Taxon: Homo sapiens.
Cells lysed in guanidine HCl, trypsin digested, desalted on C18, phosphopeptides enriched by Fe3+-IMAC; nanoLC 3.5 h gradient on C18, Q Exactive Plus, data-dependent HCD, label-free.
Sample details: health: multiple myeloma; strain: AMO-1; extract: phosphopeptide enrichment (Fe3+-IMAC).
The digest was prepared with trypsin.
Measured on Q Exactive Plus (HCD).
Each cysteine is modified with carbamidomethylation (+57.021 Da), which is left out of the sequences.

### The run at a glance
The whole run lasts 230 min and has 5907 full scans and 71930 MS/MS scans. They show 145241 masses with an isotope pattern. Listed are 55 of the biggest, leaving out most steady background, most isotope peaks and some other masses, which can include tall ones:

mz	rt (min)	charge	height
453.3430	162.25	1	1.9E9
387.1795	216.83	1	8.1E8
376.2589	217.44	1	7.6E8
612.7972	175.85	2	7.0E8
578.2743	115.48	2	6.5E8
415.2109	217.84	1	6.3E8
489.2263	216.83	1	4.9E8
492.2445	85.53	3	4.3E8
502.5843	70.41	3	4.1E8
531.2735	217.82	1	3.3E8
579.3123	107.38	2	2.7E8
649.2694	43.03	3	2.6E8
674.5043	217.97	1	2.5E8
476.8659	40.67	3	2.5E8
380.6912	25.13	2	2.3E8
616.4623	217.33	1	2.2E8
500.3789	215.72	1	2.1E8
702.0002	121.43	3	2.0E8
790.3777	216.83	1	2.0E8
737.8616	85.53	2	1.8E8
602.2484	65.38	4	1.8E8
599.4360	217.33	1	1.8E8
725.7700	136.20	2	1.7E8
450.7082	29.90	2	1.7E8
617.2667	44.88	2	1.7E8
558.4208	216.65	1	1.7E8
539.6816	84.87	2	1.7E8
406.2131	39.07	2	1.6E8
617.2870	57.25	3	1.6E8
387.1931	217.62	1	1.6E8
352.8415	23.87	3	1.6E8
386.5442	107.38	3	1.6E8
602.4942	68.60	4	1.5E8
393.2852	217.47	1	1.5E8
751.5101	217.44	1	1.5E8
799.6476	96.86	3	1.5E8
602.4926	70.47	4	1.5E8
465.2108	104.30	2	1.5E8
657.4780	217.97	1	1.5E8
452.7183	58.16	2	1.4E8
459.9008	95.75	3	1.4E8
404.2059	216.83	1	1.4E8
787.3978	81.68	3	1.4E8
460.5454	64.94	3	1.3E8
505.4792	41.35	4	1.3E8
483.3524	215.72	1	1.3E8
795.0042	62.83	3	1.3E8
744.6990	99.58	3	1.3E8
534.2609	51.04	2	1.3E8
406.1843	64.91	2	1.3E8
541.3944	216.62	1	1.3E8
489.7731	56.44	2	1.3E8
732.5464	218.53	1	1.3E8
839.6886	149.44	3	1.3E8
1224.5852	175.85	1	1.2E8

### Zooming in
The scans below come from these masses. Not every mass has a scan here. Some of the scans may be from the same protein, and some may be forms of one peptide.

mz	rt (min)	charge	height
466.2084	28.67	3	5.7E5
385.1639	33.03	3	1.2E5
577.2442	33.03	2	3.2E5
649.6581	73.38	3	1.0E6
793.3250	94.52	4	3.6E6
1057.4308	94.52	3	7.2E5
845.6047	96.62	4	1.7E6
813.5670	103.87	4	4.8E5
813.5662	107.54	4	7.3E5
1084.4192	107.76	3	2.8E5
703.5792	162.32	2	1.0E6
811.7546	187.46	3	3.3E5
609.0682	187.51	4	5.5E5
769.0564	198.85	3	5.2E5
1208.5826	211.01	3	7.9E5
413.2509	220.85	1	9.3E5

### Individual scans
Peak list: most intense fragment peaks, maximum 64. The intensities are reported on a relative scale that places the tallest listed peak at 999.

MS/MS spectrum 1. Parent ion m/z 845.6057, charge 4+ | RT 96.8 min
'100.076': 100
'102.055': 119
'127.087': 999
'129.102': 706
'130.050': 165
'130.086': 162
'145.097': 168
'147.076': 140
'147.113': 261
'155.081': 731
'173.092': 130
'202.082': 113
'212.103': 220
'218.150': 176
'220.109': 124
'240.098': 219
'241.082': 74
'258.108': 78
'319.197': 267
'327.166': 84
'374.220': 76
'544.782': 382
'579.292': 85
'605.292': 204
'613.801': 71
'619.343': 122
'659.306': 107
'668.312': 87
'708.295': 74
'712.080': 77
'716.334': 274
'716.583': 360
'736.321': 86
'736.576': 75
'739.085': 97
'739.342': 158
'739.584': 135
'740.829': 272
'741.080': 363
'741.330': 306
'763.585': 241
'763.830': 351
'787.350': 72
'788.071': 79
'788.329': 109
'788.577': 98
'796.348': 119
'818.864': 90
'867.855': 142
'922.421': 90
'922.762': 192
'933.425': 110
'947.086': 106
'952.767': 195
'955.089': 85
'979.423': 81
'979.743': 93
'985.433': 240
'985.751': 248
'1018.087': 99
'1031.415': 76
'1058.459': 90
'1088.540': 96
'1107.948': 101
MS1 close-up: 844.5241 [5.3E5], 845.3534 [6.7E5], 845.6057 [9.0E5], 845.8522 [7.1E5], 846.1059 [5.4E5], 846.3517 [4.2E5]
Fragment annotation: 147.113: y1; 218.150: y2; 319.197: y3; 619.343: y6; 374.220: y7 2+; 544.782: y10 2+; 708.295: y12 2+; 1018.087: y28 3+; 173.092: b2; 327.166: b4; 129.102: y1-H2O; 130.086: y1-NH3; 579.292: y11-H3PO4 2+; 659.306: y12-H3PO4 2+; 1107.948: y21-NH3 2+; 155.081: b2-H2O; 212.103: b3-H2O; 736.321: b8-NH3; 933.425: b20-H3PO4 2+; 145.097: a2; 102.055: imm. E
Peptide matches:
* ATGPPSQNS[+79.9663]NIGTGRGSEGDCS[+79.9663]PEDKNSVTAK isolated at M+1, probability 25%
* ATGPPSQNSNIGTGRGS[+79.9663]EGDCS[+79.9663]PEDKNSVTAK isolated at M+1, probability 25%
* ATGPPS[+79.9663]QNSNIGTGRGSEGDCS[+79.9663]PEDKNSVTAK isolated at M+1, probability 20%
* ATGPPSQNSNIGT[+79.9663]GRGSEGDCS[+79.9663]PEDKNSVTAK isolated at M+1, probability 15%
The peaks do not settle the modification site.
Protein: G patch domain-containing protein 8 (GPATCH8, Q9UKJ3)

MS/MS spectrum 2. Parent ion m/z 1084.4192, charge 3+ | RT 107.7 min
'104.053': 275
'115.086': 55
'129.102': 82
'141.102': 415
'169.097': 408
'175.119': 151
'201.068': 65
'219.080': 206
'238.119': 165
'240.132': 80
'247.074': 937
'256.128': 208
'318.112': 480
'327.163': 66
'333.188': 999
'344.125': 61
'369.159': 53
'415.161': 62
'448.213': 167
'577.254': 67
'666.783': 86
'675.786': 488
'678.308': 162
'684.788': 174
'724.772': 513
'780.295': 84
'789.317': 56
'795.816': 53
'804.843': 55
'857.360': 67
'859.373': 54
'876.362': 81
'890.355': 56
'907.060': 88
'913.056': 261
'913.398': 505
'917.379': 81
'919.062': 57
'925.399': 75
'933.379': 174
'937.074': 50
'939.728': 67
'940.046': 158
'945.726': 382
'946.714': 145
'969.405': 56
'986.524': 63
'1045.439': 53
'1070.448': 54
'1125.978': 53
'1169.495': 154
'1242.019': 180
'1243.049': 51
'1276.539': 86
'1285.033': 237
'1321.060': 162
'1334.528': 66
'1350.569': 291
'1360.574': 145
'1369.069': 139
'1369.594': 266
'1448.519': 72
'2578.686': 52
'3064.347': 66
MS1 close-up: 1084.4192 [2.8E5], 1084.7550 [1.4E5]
Fragment annotation: 175.119: y1; 333.188: y3; 448.213: y4; 577.254: y5; 678.308: y6; 247.074: b2; 318.112: b3; 415.161: b4; 876.362: y8-H3PO4; 933.379: y9-H3PO4; 1070.448: y10-H3PO4; 724.772: y14-H3PO4 2+; 917.379: y17-H3PO4 2+; 219.080: a2; 238.119: int(PAS-H2O); 240.132: int(APA); 256.128: int(PAS); 327.163: int(APAS); 104.053: imm. M
Peptide matches:
* MDAPASGSACSGLNKQEPGGS[+79.9663]HGS[+79.9663]ETEDTGR isolated at M+1, probability 85%
Protein: G patch domain-containing protein 8 (GPATCH8, Q9UKJ3)

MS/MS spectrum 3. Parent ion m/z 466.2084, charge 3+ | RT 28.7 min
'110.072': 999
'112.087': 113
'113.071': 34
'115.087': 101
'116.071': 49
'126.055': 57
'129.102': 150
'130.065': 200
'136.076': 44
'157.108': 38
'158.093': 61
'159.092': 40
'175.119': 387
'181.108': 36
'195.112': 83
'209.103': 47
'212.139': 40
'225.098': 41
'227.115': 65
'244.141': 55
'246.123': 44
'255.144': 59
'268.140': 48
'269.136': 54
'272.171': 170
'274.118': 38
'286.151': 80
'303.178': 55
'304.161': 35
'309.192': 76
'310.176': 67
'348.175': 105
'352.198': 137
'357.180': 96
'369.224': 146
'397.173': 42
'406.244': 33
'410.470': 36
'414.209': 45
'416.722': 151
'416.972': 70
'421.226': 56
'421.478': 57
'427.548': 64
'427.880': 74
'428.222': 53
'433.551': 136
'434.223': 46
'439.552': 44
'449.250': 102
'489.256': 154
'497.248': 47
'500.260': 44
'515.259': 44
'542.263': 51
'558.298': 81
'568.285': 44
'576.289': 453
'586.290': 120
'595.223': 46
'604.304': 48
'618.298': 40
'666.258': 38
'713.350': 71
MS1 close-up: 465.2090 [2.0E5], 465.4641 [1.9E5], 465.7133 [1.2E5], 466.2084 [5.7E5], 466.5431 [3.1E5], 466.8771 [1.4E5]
Fragment annotation: 175.119: y1; 303.178: y2; 489.256: y3; 576.289: y4; 713.350: y5; 357.180: y5 2+; 244.141: b2; 157.108: y1-H2O; 158.093: y1-NH3; 286.151: y2-NH3; 348.175: y5-H2O 2+; 227.115: b2-NH3; 414.209: b4-H3PO4; 515.259: b5-H3PO4; 595.223: b5-H2O; 586.290: b6-H3PO4; 666.258: b6-H2O; 433.551: prec-H3PO4 3+; 181.108: int(AH-CO); 209.103: int(AH); 225.098: int(HS); 246.123: int(SW-CO); 274.118: int(SW); 110.072: imm. H; 112.087: imm. R-NH3; 159.092: imm. W
Peptide matches:
* SRS[+79.9663]TTAHSWQR, probability 55%
* SRST[+79.9663]TAHSWQR, probability 30%
* SRSTT[+79.9663]AHSWQR, probability 15%
The peaks do not settle the modification site.
Protein: G patch domain-containing protein 8 (GPATCH8, Q9UKJ3)

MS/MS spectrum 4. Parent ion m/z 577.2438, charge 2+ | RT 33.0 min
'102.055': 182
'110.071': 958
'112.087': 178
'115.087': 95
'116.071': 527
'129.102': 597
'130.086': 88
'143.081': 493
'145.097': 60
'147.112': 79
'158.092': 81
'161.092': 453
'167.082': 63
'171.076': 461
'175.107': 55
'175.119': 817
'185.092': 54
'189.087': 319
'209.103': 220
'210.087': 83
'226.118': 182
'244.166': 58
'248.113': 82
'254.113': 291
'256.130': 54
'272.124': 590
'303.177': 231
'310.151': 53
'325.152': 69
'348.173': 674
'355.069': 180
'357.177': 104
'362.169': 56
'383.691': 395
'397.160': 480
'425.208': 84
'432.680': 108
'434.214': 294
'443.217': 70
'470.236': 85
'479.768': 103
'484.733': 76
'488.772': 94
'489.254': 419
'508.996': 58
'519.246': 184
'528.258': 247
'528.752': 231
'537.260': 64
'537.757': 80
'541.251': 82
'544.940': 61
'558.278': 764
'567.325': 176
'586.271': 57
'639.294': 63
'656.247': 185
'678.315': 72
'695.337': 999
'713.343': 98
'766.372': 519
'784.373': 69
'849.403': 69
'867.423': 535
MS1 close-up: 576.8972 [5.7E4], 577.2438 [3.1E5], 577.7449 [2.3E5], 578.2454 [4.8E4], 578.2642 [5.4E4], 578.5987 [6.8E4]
Fragment annotation: 175.119: y1; 303.177: y2; 489.254: y3; 656.247: y4; 397.160: y5 2+; 432.680: y6 2+; 189.087: b2; 158.092: y1-NH3; 558.278: y4-H3PO4; 695.337: y5-H3PO4; 348.173: y5-H3PO4 2+; 766.372: y6-H3PO4; 383.691: y6-H3PO4 2+; 867.423: y7-H3PO4; 434.214: y7-H3PO4 2+; 484.733: y8-H3PO4 2+; 171.076: b2-H2O; 272.124: b3-H2O; 161.092: a2; 528.258: prec-H3PO4 2+; 209.103: int(AH); 310.151: int(TAH); 110.071: imm. H; 112.087: imm. R-NH3
Peptide matches:
* STTAHS[+79.9663]WQR, probability 99%
Protein: G patch domain-containing protein 8 (GPATCH8, Q9UKJ3)

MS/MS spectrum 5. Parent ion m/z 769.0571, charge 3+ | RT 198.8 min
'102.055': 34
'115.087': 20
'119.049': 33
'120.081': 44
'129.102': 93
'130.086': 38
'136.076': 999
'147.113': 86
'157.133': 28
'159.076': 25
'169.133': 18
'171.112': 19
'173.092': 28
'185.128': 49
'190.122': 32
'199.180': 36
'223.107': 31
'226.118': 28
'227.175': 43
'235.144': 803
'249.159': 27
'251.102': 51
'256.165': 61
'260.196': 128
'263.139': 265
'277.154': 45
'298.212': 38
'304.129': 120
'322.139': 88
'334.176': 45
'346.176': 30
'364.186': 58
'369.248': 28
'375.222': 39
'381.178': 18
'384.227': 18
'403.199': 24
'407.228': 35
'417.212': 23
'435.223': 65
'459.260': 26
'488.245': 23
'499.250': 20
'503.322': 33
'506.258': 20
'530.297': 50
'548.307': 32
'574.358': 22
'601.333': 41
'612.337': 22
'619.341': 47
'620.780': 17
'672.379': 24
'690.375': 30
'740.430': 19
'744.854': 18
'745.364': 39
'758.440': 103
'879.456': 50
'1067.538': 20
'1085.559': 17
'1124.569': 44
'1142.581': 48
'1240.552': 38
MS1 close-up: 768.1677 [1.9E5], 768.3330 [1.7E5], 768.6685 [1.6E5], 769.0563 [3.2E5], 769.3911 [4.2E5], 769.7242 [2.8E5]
Fragment annotation: 147.113: y1; 260.196: y2; 375.222: y3; 503.322: y4; 574.358: y5; 758.440: y7; 1240.552: y12; 620.780: y12 2+; 263.139: b2; 334.176: b3; 129.102: y1-H2O; 130.086: y1-NH3; 740.430: y7-H2O; 1085.559: y11-H3PO4; 1142.581: y12-H3PO4; 403.199: b4-H2O; 235.144: a2; 157.133: int(LA-CO); 159.076: int(AS); 171.112: int(VA); 185.128: int(LA); 199.180: int(LL-CO); 223.107: int(SY-CO); 227.175: int(LL); 249.159: int(YL-CO); 251.102: int(SY); 256.165: int(LAA); 277.154: int(YL); 298.212: int(LLA); 304.129: int(ASY-H2O); 322.139: int(ASY); 346.176: int(SYL-H2O); 364.186: int(SYL); 369.248: int(LLAA); 435.223: int(ASYL); 499.250: int(PSAKD); 612.337: int(PSAKDI); 136.076: imm. Y
Peptide matches:
* YVASYLLAALGGNSS[+79.9663]PSAKDIK, probability 75%
* YVASYLLAALGGNS[+79.9663]SPSAKDIK, probability 15%
The peaks do not settle the modification site.
Protein: Large ribosomal subunit protein P2 (RPLP2, P05387)

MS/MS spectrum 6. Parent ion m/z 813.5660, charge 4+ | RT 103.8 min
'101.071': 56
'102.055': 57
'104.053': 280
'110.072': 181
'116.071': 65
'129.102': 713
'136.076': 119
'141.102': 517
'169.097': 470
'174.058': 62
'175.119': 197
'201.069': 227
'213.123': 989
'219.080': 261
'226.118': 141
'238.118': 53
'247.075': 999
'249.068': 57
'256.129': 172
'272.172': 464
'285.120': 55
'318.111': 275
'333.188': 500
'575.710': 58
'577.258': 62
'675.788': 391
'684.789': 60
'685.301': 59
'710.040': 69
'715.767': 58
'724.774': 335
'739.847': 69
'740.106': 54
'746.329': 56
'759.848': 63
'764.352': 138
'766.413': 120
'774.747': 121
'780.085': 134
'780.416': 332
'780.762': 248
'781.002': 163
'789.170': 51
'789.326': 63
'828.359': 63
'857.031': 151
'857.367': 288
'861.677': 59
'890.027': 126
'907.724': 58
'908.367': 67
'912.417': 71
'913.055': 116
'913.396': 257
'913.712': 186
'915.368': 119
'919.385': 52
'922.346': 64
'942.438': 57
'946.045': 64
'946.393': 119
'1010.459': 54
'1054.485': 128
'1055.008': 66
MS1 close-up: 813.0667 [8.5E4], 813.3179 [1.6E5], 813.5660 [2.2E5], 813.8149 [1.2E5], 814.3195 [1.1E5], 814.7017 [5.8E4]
Fragment annotation: 175.119: y1; 333.188: y3; 577.258: y5; 922.346: y26 3+; 946.045: y27 3+; 247.075: b2; 318.111: b3; 575.710: y10-H3PO4 2+; 724.774: y14-H3PO4 2+; 219.080: a2; 238.118: int(PAS-H2O); 256.129: int(PAS); 101.071: imm. Q; 102.055: imm. E; 104.053: imm. M; 110.072: imm. H
Peptide matches:
* MDAPASGSACSGLNKQEPGGSHGS[+79.9663]ET[+79.9663]EDTGR isolated at M+1, probability 25%
* MDAPASGSACSGLNKQEPGGS[+79.9663]HGS[+79.9663]ETEDTGR isolated at M+1, probability 5%
* MDAPASGSACSGLNKQEPGGS[+79.9663]HGSET[+79.9663]EDTGR isolated at M+1, probability 5%
The peaks do not settle the modification site.
Protein: G patch domain-containing protein 8 (GPATCH8, Q9UKJ3), if the peptide is right

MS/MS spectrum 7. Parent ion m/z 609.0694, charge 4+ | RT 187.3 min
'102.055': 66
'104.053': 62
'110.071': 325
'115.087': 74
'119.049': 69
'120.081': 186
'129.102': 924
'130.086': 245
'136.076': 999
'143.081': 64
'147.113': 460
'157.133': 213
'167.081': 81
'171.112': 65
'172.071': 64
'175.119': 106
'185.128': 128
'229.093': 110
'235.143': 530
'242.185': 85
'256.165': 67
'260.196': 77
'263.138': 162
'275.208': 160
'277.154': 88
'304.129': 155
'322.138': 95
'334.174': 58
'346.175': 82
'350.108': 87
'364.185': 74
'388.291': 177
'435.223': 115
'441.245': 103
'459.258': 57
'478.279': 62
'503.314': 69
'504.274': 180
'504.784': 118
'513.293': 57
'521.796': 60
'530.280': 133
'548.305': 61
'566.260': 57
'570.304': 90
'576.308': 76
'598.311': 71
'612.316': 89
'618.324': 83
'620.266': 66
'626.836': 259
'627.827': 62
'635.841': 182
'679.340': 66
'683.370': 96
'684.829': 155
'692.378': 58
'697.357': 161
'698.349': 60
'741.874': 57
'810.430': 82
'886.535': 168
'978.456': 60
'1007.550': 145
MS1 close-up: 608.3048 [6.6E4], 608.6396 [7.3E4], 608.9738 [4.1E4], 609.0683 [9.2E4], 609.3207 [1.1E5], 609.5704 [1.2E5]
Fragment annotation: 147.113: y1; 275.208: y2; 388.291: y3; 503.314: y4; 886.535: y8; 684.829: y13 2+; 263.138: b2; 334.174: b3; 697.357: b6; 129.102: y1-H2O; 130.086: y1-NH3; 478.279: y9-H3PO4 2+; 521.796: y10-H3PO4 2+; 635.841: y13-H3PO4 2+; 692.378: y14-H3PO4 2+; 566.260: b5-H2O; 679.340: b6-H2O; 235.143: a2; 115.087: int(AA-CO); 143.081: int(AA); 157.133: int(LA-CO); 171.112: int(VA); 172.071: int(GN); 185.128: int(LA); 229.093: int(GGN); 242.185: int(IK); 256.165: int(LAA); 277.154: int(YL); 304.129: int(ASY-H2O); 322.138: int(ASY); 346.175: int(SYL-H2O); 364.185: int(SYL); 435.223: int(ASYL); 136.076: imm. Y
Peptide matches:
* YVASYLLAALGGNSS[+79.9663]PSAKDIKK, probability 95%
Protein: Large ribosomal subunit protein P2 (RPLP2, P05387)

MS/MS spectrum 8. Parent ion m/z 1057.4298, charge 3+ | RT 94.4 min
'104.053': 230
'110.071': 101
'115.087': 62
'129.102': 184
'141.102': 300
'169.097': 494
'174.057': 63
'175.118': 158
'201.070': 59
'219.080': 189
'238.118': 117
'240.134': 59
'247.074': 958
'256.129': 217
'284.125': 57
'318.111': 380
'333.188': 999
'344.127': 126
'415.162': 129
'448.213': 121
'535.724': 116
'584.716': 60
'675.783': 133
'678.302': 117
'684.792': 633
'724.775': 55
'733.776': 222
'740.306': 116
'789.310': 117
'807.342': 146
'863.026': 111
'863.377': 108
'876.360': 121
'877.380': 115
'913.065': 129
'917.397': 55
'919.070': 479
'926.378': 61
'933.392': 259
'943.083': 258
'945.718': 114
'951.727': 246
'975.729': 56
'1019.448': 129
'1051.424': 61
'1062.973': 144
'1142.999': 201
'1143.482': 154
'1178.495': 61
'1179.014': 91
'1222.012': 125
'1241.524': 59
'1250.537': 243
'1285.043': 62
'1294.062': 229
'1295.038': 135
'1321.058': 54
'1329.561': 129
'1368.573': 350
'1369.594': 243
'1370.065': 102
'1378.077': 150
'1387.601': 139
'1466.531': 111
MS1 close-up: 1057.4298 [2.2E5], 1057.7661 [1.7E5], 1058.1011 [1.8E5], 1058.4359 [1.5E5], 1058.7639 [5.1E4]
Fragment annotation: 175.118: y1; 333.188: y3; 448.213: y4; 678.302: y6; 807.342: y7; 584.716: y10 2+; 1466.531: y14; 733.776: y14 2+; 926.378: y17 2+; 951.727: y28 3+; 247.074: b2; 318.111: b3; 415.162: b4; 876.360: y8-H3PO4; 933.392: y9-H3PO4; 535.724: y10-H3PO4 2+; 1368.573: y14-H3PO4; 684.792: y14-H3PO4 2+; 724.775: y14-H2O 2+; 877.380: y17-H3PO4 2+; 1019.448: y20-H3PO4 2+; 1062.973: y21-H3PO4 2+; 1142.999: y22-H3PO4 2+; 1178.495: y23-H3PO4 2+; 1222.012: y24-H3PO4 2+; 1250.537: y25-H3PO4 2+; 1294.062: y26-H3PO4 2+; 1329.561: y27-H3PO4 2+; 1370.065: y27-NH3 2+; 1378.077: y28-H3PO4 2+; 219.080: a2; 1051.424: prec-H2O 3+; 141.102: int(AP-CO); 169.097: int(AP); 238.118: int(PAS-H2O); 240.134: int(APA); 256.129: int(PAS); 284.125: int(DAP); 104.053: imm. M; 110.071: imm. H
Peptide matches:
* MDAPASGSACSGLNKQEPGGSHGS[+79.9663]ETEDTGR, probability 99%
Protein: G patch domain-containing protein 8 (GPATCH8, Q9UKJ3)

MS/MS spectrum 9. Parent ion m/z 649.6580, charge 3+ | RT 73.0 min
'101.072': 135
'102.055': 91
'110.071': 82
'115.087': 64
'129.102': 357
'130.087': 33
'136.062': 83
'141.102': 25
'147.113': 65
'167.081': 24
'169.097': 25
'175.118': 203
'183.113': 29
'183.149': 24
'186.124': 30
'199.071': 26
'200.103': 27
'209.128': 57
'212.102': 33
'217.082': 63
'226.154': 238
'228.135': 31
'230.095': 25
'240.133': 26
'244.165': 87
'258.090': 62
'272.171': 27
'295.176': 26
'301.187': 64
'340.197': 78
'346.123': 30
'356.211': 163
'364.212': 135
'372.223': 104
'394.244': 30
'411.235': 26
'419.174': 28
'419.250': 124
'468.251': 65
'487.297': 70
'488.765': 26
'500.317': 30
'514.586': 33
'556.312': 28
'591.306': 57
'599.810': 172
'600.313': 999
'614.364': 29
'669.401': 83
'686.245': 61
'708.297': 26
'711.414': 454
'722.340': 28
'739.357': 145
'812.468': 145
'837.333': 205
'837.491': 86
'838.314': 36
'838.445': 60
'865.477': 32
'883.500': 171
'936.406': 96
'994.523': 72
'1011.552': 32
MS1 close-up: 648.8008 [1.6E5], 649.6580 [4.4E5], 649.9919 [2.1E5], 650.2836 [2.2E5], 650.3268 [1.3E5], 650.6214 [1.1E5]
Fragment annotation: 147.113: y1; 244.165: y2; 301.187: y3; 372.223: y4; 500.317: y5; 614.364: y6; 711.414: y7; 356.211: y7 2+; 812.468: y8; 883.500: y9; 1011.552: y10; 226.154: b2; 708.297: b6; 837.333: b7; 419.174: b7 2+; 936.406: b8; 129.102: y1-H2O; 130.087: y1-NH3; 994.523: y10-NH3; 209.128: b2-NH3; 295.176: b3-H3PO4; 394.244: b4-H3PO4; 739.357: b7-H3PO4; 340.197: int(PNK); 346.123: int(SEE); 411.235: int(PNKA); 101.072: imm. Q; 102.055: imm. E
Peptide matches:
* KPS[+79.9663]VSEEVQATPNKAGPK, probability 80%
* KPSVS[+79.9663]EEVQATPNKAGPK, probability 15%
The peaks do not settle the modification site.
Protein: G patch domain-containing protein 8 (GPATCH8, Q9UKJ3)

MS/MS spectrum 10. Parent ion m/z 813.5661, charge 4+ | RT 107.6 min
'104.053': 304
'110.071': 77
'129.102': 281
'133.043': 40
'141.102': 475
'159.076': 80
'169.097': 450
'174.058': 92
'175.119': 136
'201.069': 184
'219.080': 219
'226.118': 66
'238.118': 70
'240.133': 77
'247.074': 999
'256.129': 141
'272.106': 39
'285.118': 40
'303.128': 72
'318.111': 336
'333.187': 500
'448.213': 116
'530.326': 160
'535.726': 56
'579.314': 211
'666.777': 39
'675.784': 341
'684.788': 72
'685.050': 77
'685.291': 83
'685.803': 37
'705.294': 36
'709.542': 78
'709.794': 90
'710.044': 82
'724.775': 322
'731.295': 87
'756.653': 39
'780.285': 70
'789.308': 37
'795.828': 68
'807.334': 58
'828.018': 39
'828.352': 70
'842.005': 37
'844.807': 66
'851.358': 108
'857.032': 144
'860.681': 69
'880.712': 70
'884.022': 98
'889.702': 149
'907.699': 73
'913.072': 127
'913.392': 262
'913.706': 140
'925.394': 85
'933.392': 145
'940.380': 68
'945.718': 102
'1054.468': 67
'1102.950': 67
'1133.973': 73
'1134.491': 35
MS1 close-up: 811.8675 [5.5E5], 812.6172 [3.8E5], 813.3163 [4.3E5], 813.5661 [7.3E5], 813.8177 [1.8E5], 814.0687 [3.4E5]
Fragment annotation: 175.119: y1; 333.187: y3; 448.213: y4; 247.074: b2; 318.111: b3; 933.392: y9-H3PO4; 535.726: y10-H3PO4 2+; 724.775: y14-H3PO4 2+; 219.080: a2; 238.118: int(PAS-H2O); 240.133: int(APA); 256.129: int(PAS); 303.128: int(ASGS); 104.053: imm. M; 110.071: imm. H; 133.043: imm. C(cam)
Peptide matches:
* MDAPASGSACSGLNKQEPGGS[+79.9663]HGS[+79.9663]ETEDTGR isolated at M+1, probability 45%
* MDAPASGSACS[+79.9663]GLNKQEPGGSHGS[+79.9663]ETEDTGR isolated at M+1, probability 15%
* MDAPAS[+79.9663]GSACSGLNKQEPGGSHGS[+79.9663]ETEDTGR isolated at M+1, probability 5%
* MDAPASGSACSGLNKQEPGGS[+79.9663]HGSET[+79.9663]EDTGR isolated at M+1, probability 5%
The peaks do not settle the modification site.
Protein: G patch domain-containing protein 8 (GPATCH8, Q9UKJ3), if the peptide is right

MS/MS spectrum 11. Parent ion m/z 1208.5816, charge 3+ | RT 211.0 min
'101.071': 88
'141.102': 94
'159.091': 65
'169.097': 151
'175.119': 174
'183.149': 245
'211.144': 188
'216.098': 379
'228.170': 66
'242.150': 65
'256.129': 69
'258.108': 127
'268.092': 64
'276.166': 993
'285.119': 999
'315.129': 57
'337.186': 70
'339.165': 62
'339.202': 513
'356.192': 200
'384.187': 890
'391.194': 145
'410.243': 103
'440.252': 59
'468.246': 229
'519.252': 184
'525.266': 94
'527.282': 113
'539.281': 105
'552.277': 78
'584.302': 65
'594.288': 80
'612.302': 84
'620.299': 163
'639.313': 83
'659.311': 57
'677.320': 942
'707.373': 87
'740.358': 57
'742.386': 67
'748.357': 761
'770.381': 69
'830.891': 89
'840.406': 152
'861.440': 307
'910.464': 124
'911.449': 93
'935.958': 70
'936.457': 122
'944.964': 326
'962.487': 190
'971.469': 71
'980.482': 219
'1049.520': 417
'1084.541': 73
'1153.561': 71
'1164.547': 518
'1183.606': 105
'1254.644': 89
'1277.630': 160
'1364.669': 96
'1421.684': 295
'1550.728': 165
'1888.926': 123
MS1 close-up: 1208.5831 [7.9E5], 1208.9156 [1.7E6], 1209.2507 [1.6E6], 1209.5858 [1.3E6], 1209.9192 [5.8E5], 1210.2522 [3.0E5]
Fragment annotation: 175.119: y1; 276.166: y2; 391.194: y3; 519.252: y4; 620.299: y5; 677.320: y6; 339.165: y6 2+; 748.357: y7; 861.440: y8; 962.487: y9; 1049.520: y10; 525.266: y10 2+; 1164.547: y11; 1277.630: y12; 639.313: y12 2+; 1364.669: y13; 1421.684: y14; 1550.728: y15; 1888.926: y18; 944.964: y18 2+; 980.482: y19 2+; 216.098: b2; 659.311: y6-H2O; 830.891: y16-H2O 2+; 935.958: y18-H2O 2+; 936.457: y18-NH3 2+; 971.469: y19-H2O 2+; 285.119: b3-H3PO4; 384.187: b4-H3PO4; 552.277: b6-H3PO4; 740.358: b8-H3PO4; 910.464: b10-H3PO4; 1153.561: b12-H3PO4; 141.102: int(PA-CO); 169.097: int(PA); 183.149: int(PL-CO); 211.144: int(PL); 242.150: int(LQ); 256.129: int(PAS); 258.108: int(QE); 315.129: int(QEG); 339.202: int(PLQ); 410.243: int(APLQ); 468.246: int(PLQE); 527.282: int(PASTGL); 612.302: int(PLQEGS); 101.071: imm. Q; 159.091: imm. W
Peptide matches:
* SQS[+79.9663]VPASTGLGWGSGLVAPLQEGSIDSTLAGTQDTR, probability 50%
* SQSVPASTGLGWGS[+79.9663]GLVAPLQEGSIDSTLAGTQDTR, probability 20%
* SQSVPAS[+79.9663]TGLGWGSGLVAPLQEGSIDSTLAGTQDTR, probability 15%
* SQSVPAST[+79.9663]GLGWGSGLVAPLQEGSIDSTLAGTQDTR, probability 10%
The peaks do not settle the modification site.
Protein: Neurobeachin-like protein 2 (NBEAL2, Q6ZNJ1)

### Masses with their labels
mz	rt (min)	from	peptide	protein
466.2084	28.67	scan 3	SRS[+79.9663]TTAHSWQR (site uncertain)	GPATCH8
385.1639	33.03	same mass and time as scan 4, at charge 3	STTAHS[+79.9663]WQR	GPATCH8
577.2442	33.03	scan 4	STTAHS[+79.9663]WQR	GPATCH8
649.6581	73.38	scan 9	KPS[+79.9663]VSEEVQATPNKAGPK (site uncertain)	GPATCH8
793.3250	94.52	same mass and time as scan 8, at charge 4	MDAPASGSACSGLNKQEPGGSHGS[+79.9663]ETEDTGR	GPATCH8
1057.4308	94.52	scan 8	MDAPASGSACSGLNKQEPGGSHGS[+79.9663]ETEDTGR	GPATCH8
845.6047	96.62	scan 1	ATGPPSQNS[+79.9663]NIGTGRGSEGDCS[+79.9663]PEDKNSVTAK isolated at M+1 (site uncertain)	GPATCH8
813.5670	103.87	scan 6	MDAPASGSACSGLNKQEPGGSHGS[+79.9663]ET[+79.9663]EDTGR isolated at M+1 (only a guess)	GPATCH8, if the peptide is right
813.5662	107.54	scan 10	MDAPASGSACSGLNKQEPGGS[+79.9663]HGS[+79.9663]ETEDTGR isolated at M+1 (only a guess)	GPATCH8, if the peptide is right
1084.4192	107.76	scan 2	MDAPASGSACSGLNKQEPGGS[+79.9663]HGS[+79.9663]ETEDTGR isolated at M+1	GPATCH8
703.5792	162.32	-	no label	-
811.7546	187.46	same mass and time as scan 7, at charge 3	YVASYLLAALGGNSS[+79.9663]PSAKDIKK	RPLP2
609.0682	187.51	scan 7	YVASYLLAALGGNSS[+79.9663]PSAKDIKK	RPLP2
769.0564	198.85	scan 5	YVASYLLAALGGNSS[+79.9663]PSAKDIK (site uncertain)	RPLP2
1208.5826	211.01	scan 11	SQS[+79.9663]VPASTGLGWGSGLVAPLQEGSIDSTLAGTQDTR (site uncertain)	NBEAL2
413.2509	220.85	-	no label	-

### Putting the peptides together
- Scans 1, 2, 3, 4, 8 and 9: 5 peptides of G patch domain-containing protein 8 (GPATCH8, Q9UKJ3). These scans cover residues 630-660, 974-984, 1060-1091 and 1105-1122 of its 1502 residues. Scans 6 and 10 may belong here too.
- Scans 5 and 7: 2 peptides of Large ribosomal subunit protein P2 (RPLP2, P05387). These scans cover residues 3-25 of its 115 residues.